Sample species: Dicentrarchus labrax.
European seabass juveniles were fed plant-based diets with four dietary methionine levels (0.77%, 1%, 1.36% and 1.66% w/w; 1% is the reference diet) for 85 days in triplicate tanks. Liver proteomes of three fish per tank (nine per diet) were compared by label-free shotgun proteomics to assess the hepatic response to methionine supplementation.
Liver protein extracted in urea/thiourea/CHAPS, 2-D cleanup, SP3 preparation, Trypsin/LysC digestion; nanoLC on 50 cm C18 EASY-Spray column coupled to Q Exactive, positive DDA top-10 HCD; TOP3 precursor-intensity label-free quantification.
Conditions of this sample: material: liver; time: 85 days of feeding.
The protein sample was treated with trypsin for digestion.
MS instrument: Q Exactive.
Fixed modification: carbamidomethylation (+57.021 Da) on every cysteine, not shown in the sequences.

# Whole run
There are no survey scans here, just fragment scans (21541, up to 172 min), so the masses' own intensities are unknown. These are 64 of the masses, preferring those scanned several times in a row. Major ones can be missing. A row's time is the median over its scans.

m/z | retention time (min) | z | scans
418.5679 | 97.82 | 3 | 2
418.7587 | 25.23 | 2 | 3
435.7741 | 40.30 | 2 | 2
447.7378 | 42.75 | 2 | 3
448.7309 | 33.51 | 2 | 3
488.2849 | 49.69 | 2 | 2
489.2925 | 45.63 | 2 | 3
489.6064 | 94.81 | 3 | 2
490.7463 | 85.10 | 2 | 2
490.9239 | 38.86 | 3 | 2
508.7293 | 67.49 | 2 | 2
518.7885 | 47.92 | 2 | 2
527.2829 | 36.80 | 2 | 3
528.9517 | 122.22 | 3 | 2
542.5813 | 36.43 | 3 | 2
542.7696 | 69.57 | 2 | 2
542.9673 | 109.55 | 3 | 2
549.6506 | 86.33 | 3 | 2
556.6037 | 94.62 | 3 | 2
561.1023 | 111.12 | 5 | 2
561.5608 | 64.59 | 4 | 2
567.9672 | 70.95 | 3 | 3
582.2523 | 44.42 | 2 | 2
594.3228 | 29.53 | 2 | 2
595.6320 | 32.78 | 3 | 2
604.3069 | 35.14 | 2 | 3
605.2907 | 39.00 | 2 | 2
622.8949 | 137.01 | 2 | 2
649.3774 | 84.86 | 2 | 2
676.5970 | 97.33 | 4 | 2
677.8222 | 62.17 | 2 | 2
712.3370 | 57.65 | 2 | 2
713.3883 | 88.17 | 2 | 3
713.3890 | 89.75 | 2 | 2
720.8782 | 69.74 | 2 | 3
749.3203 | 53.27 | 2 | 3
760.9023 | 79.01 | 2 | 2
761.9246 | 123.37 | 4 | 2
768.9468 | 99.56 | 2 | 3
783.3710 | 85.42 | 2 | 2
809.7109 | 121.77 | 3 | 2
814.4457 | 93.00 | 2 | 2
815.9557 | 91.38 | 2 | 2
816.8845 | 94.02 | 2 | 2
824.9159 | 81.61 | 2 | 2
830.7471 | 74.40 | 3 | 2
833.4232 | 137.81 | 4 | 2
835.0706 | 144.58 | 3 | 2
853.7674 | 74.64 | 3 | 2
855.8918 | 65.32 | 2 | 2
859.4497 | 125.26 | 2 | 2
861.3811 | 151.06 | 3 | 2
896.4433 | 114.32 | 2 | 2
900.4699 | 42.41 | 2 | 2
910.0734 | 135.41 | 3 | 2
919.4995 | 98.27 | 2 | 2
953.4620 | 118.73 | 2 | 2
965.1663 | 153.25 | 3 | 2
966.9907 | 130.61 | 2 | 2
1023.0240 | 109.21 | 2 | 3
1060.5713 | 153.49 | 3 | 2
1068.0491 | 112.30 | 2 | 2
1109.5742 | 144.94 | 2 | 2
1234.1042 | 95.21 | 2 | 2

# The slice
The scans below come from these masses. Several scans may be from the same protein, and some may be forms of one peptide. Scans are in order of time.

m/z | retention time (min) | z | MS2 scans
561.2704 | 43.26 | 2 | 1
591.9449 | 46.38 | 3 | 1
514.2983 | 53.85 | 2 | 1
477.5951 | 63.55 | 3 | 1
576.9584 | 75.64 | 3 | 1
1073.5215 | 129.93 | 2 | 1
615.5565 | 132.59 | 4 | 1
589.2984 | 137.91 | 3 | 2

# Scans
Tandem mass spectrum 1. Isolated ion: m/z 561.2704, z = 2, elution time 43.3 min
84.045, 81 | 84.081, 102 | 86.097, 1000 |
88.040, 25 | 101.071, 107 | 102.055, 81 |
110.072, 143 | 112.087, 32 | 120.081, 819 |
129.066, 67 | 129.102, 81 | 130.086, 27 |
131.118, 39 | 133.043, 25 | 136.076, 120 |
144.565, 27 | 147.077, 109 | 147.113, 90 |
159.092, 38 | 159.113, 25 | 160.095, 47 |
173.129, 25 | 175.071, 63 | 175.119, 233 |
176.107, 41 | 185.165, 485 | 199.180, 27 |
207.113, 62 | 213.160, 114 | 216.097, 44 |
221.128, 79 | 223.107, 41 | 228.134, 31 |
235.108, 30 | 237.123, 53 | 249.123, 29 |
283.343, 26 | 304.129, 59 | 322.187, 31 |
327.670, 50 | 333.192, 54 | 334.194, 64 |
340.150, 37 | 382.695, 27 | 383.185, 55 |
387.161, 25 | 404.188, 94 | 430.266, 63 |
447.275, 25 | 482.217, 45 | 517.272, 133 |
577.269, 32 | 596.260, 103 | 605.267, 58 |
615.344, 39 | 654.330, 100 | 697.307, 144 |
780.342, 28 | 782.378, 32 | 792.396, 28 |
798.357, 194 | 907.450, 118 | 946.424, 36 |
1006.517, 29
Interpreted peaks: [(84.045, "a1"), (86.097, "imm. L/I"), (88.040, "imm. D"), (101.071, "imm. Q"), (110.072, "imm. H"), (112.087, "imm. R-NH3"), (175.119, "y1"), (327.670, "y5(2+)"), (340.150, "b3"), (382.695, "y6-H2O(2+)"), (383.185, "y6-NH3(2+)"), (387.161, "y3-NH3"), (404.188, "y3"), (517.272, "y4"), (577.269, "a5"), (605.267, "b5"), (654.330, "y5")]
Putative peptide: (-17.03)-QDLQHLNDR
ID confidence: 0.99

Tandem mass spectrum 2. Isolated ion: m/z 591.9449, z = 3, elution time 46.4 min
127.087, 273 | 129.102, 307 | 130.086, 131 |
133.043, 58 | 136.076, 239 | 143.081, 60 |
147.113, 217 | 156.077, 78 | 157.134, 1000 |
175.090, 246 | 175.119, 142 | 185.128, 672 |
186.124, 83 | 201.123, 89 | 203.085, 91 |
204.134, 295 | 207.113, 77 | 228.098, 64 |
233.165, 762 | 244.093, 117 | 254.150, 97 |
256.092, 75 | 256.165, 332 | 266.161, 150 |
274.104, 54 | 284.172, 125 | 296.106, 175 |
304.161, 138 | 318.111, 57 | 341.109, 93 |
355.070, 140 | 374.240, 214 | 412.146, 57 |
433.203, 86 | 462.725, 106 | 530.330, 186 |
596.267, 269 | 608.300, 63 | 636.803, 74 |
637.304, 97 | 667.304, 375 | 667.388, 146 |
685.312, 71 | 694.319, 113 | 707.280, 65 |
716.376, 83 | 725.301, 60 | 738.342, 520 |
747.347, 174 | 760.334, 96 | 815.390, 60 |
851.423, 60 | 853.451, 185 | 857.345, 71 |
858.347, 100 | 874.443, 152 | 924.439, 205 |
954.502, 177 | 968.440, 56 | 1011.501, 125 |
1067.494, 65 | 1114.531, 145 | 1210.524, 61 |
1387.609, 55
Interpreted peaks: [(129.102, "y1-H2O"), (130.086, "y1-NH3"), (133.043, "imm. C(cam)"), (147.113, "y1"), (157.134, "a2"), (185.128, "b2"), (186.124, "y2-H2O"), (204.134, "y2"), (256.092, "internal DGT-H2O"), (256.165, "b3"), (274.104, "internal DGT"), (318.111, "internal AMD"), (374.240, "y4"), (530.330, "y6"), (636.803, "y13(2+)"), (637.304, "y13(2+) iso1"), (667.388, "y7"), (685.312, "y14-H2O(2+)"), (694.319, "y14(2+)"), (853.451, "y9"), (954.502, "y10"), (1114.531, "y11")]
Putative peptide: ALAMDGTCTGEHGVGLGK
ID confidence: 0.99

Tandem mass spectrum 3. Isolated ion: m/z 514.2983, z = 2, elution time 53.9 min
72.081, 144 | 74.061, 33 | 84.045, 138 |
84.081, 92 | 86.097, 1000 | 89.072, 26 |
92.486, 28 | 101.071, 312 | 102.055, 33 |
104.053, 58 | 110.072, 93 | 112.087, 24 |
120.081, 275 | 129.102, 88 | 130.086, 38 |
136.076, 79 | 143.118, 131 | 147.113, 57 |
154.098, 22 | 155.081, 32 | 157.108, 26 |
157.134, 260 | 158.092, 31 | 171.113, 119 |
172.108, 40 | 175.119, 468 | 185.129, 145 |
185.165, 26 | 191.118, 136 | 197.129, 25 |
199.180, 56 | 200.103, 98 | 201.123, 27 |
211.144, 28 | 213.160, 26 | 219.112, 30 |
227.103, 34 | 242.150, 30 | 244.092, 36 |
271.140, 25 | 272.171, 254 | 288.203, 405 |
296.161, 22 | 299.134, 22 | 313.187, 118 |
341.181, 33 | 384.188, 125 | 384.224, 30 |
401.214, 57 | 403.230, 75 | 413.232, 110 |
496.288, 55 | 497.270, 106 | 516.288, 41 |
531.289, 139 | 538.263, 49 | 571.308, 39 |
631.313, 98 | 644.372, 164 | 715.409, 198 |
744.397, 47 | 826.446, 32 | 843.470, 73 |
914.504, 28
Interpreted peaks: [(84.045, "imm. Q-NH3"), (86.097, "imm. L/I"), (101.071, "imm. Q"), (112.087, "imm. R-NH3"), (157.108, "y1-H2O"), (157.134, "a2"), (158.092, "y1-NH3"), (172.108, "internal AQ-CO"), (175.119, "y1"), (185.129, "b2"), (200.103, "internal AQ"), (242.150, "internal LQ"), (244.092, "internal QD"), (271.140, "internal AQA"), (288.203, "y2"), (296.161, "b3-NH3"), (313.187, "b3"), (384.224, "b4"), (403.230, "y3"), (413.232, "y7-H2O(2+)"), (531.289, "y4"), (644.372, "y5"), (715.409, "y6"), (826.446, "y7-NH3"), (843.470, "y7"), (914.504, "y8")]
Putative peptide: LAQALQDLR
ID confidence: 0.99

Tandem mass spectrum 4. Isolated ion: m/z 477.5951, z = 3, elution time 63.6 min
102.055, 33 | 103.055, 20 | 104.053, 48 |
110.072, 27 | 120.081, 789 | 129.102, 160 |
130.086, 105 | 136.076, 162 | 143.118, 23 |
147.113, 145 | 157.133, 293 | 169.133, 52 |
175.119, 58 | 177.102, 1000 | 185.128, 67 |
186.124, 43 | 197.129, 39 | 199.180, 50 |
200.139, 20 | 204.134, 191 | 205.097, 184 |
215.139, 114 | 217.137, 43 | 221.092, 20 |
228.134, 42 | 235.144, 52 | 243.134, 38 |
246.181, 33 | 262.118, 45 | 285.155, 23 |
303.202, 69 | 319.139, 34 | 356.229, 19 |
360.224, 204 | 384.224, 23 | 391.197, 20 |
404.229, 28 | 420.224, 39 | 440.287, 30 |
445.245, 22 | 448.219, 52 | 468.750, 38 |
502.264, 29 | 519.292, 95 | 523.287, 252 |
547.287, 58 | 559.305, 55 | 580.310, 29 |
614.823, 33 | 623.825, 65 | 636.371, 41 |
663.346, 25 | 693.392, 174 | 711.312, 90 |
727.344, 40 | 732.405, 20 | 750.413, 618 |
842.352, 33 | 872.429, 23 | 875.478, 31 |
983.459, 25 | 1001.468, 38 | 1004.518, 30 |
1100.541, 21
Interpreted peaks: [(102.055, "imm. E"), (104.053, "imm. M"), (129.102, "y1-H2O"), (130.086, "y1-NH3"), (147.113, "y1"), (157.133, "a2"), (185.128, "b2"), (246.181, "y2"), (559.305, "y9(2+)"), (614.823, "y10-H2O(2+)"), (623.825, "y10(2+)"), (875.478, "y7"), (1004.518, "y8")]
Putative peptide: ALELENDRLMVK
ID confidence: 0.90
Looks chimeric with: GFGGIYGVGK [z=2] - y2 204.134, b2 205.097, b3 262.118, y3 303.202, b4 319.139, y4 360.224, y5 523.287, y6 636.371, y7 693.392, y8 750.413

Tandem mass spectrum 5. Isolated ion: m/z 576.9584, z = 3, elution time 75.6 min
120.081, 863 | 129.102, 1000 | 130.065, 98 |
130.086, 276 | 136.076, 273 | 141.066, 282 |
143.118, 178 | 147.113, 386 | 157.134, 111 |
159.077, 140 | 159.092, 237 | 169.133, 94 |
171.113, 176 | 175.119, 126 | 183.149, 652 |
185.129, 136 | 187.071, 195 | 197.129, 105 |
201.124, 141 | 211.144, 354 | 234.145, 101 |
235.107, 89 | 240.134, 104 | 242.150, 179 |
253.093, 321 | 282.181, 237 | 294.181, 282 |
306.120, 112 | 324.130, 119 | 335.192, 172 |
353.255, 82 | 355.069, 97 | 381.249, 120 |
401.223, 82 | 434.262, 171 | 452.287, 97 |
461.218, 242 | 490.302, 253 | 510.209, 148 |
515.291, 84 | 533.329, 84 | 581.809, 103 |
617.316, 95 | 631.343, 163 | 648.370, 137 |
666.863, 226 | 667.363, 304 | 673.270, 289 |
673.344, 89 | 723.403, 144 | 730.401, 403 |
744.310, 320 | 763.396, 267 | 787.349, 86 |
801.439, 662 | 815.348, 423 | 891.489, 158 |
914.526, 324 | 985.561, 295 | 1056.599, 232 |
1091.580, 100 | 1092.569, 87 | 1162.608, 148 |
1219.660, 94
Interpreted peaks: [(129.102, "y1-H2O"), (130.086, "y1-NH3"), (136.076, "imm. Y"), (147.113, "y1"), (159.092, "imm. W"), (253.093, "b2"), (306.120, "b3-H2O"), (324.130, "b3"), (401.223, "y7(2+)"), (461.218, "y4"), (510.209, "b4"), (617.316, "y5"), (673.270, "b5"), (730.401, "y6"), (744.310, "b6"), (787.349, "a7"), (801.439, "y7"), (815.348, "b7"), (914.526, "y8"), (985.561, "y9"), (1056.599, "y10"), (1219.660, "y11")]
Putative peptide: HDAWYAALALRPGCK
ID confidence: 0.99
Looks chimeric with: ADPLAVAAEKDGTPVFK [z=3] - b2 187.071, y2 294.181, y4 490.302, y6 648.370, y7 763.396, y8 891.489, y10 1091.580, y11 1162.608

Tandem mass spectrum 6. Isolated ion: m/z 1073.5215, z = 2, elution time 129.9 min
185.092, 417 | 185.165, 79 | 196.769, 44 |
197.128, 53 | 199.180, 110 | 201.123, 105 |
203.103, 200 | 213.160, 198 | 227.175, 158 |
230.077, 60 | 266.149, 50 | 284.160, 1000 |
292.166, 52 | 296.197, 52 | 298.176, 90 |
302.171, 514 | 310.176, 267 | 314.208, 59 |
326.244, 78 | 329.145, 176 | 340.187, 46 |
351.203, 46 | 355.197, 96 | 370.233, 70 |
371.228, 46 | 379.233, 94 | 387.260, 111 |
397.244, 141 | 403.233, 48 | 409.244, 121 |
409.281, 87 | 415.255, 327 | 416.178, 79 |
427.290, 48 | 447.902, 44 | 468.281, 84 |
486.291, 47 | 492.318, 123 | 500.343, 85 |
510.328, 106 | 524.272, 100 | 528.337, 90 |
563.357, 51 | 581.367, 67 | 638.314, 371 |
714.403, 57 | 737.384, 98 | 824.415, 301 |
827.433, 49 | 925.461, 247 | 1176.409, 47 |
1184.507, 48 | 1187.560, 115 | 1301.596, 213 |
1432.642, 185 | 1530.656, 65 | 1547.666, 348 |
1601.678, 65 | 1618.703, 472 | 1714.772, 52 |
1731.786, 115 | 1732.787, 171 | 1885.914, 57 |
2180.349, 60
Interpreted peaks: [(185.092, "b2-H2O"), (185.165, "internal VL-CO"), (199.180, "internal LL-CO"), (201.123, "internal TV"), (203.103, "b2"), (213.160, "internal VL"), (227.175, "internal LL"), (230.077, "internal ND"), (284.160, "b3-H2O"), (292.166, "y2-H2O"), (296.197, "internal TVL-H2O"), (302.171, "b3"), (310.176, "y2"), (314.208, "internal TVL"), (326.244, "internal VLL"), (329.145, "internal VND"), (387.260, "a4"), (397.244, "b4-H2O"), (409.244, "y3"), (415.255, "b4"), (416.178, "internal SVND"), (427.290, "internal TVLL"), (500.343, "a5"), (510.328, "b5-H2O"), (524.272, "y4"), (528.337, "b5"), (581.367, "b6-H2O"), (638.314, "y5"), (714.403, "b7"), (737.384, "y6"), (824.415, "y7"), (827.433, "b8-H2O"), (925.461, "y8"), (1187.560, "y10"), (1301.596, "y11"), (1432.642, "y12"), (1547.666, "y13"), (1601.678, "y14-NH3"), (1618.703, "y14"), (1714.772, "y15-NH3"), (1731.786, "y15"), (1732.787, "y15 iso1")]
Putative peptide: TTVLLADMNDFTSVNDVYK
ID confidence: 0.99

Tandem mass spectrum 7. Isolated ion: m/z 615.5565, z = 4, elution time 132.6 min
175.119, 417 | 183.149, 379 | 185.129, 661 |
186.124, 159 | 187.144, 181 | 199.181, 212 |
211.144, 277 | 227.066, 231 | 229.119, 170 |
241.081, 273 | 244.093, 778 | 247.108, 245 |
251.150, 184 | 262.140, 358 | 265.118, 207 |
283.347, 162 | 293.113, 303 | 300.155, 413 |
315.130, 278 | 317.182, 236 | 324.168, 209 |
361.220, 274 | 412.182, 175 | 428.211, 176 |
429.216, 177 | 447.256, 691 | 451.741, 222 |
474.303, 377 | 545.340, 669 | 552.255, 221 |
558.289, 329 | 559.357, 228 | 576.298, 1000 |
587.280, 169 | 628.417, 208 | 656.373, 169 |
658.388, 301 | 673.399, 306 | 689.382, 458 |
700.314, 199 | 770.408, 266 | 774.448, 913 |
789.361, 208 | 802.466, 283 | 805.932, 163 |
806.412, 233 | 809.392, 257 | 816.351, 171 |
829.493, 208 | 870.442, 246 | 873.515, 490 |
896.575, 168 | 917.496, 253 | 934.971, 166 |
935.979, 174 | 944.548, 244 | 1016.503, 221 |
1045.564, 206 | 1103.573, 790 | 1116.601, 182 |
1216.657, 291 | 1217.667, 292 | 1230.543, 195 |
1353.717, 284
Interpreted peaks: [(185.129, "b2"), (262.140, "y2"), (300.155, "b3"), (315.130, "internal ADQ"), (324.168, "internal SVH"), (428.211, "b4"), (447.256, "y4"), (552.255, "internal HLWD"), (558.289, "y5-H2O"), (576.298, "y5"), (689.382, "y6"), (770.408, "y13(2+)"), (802.466, "y7"), (805.932, "y14(2+)"), (917.496, "y8"), (934.971, "y16(2+)"), (1016.503, "y17(2+)"), (1103.573, "y9"), (1216.657, "y10"), (1217.667, "y10 iso1"), (1353.717, "y11")]
Putative peptide: LADQYEEASVHLWDLLEGKDK
ID confidence: 0.99

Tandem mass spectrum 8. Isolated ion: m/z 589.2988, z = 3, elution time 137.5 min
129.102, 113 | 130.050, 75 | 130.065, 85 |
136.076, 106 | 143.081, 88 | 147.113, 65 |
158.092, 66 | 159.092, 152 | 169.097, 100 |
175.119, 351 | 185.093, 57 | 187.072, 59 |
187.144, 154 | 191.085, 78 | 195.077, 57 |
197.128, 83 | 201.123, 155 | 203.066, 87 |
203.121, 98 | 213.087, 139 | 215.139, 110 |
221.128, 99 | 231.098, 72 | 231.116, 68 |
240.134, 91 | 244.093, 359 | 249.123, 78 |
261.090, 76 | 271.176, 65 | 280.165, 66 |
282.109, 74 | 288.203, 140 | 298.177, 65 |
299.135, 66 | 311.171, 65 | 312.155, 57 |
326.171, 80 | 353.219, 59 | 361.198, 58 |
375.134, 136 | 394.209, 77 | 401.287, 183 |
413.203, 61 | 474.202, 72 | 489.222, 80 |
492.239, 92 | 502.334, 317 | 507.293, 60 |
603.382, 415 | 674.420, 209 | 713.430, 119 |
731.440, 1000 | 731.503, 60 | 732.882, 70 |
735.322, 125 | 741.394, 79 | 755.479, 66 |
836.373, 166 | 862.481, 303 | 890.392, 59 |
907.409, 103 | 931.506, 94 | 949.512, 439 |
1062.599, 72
Interpreted peaks: [(158.092, "y1-NH3"), (159.092, "imm. W"), (175.119, "y1"), (195.077, "b2-NH3"), (311.171, "b3"), (361.198, "y2"), (394.209, "b4-H2O"), (492.239, "y3"), (507.293, "b5-H2O"), (735.322, "y5"), (741.394, "b7-H2O"), (836.373, "y6"), (907.409, "y7")]
Putative peptide: NPVTIFSVATNEMWR isolated at M+1
ID confidence: 0.99

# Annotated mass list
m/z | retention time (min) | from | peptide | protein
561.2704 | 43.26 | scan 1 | (-17.03)-QDLQHLNDR | lmnb2
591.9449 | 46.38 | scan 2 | ALAMDGTCTGEHGVGLGK | ldhd
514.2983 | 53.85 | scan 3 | LAQALQDLR | lmnb2
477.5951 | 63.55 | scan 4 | ALELENDRLMVK | lmnb2
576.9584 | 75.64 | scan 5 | HDAWYAALALRPGCK | ldhd
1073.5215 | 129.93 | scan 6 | TTVLLADMNDFTSVNDVYK | 2-iminobutanoate/2-iminopropanoate deaminase (A0A8C4DVH9)
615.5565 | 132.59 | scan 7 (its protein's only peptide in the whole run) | LADQYEEASVHLWDLLEGKDK | Cell cycle associated protein 1b (A0A8C4H8A7) (rests on one peptide)
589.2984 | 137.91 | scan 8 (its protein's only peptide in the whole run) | NPVTIFSVATNEMWR isolated at M+1 | ssbp1 (rests on one peptide)

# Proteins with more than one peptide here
- Scans 1, 3 and 4: 3 peptides of Lamin B2 (lmnb2, A0A8C4HKN0). These scans cover residues 56-64, 74-85 and 264-272 of its 631 residues.
- Scans 2 and 5: 2 peptides of Probable D-lactate dehydrogenase, mitochondrial (ldhd, A0A8C4EH09). These scans cover residues 355-369 and 439-456 of its 496 residues.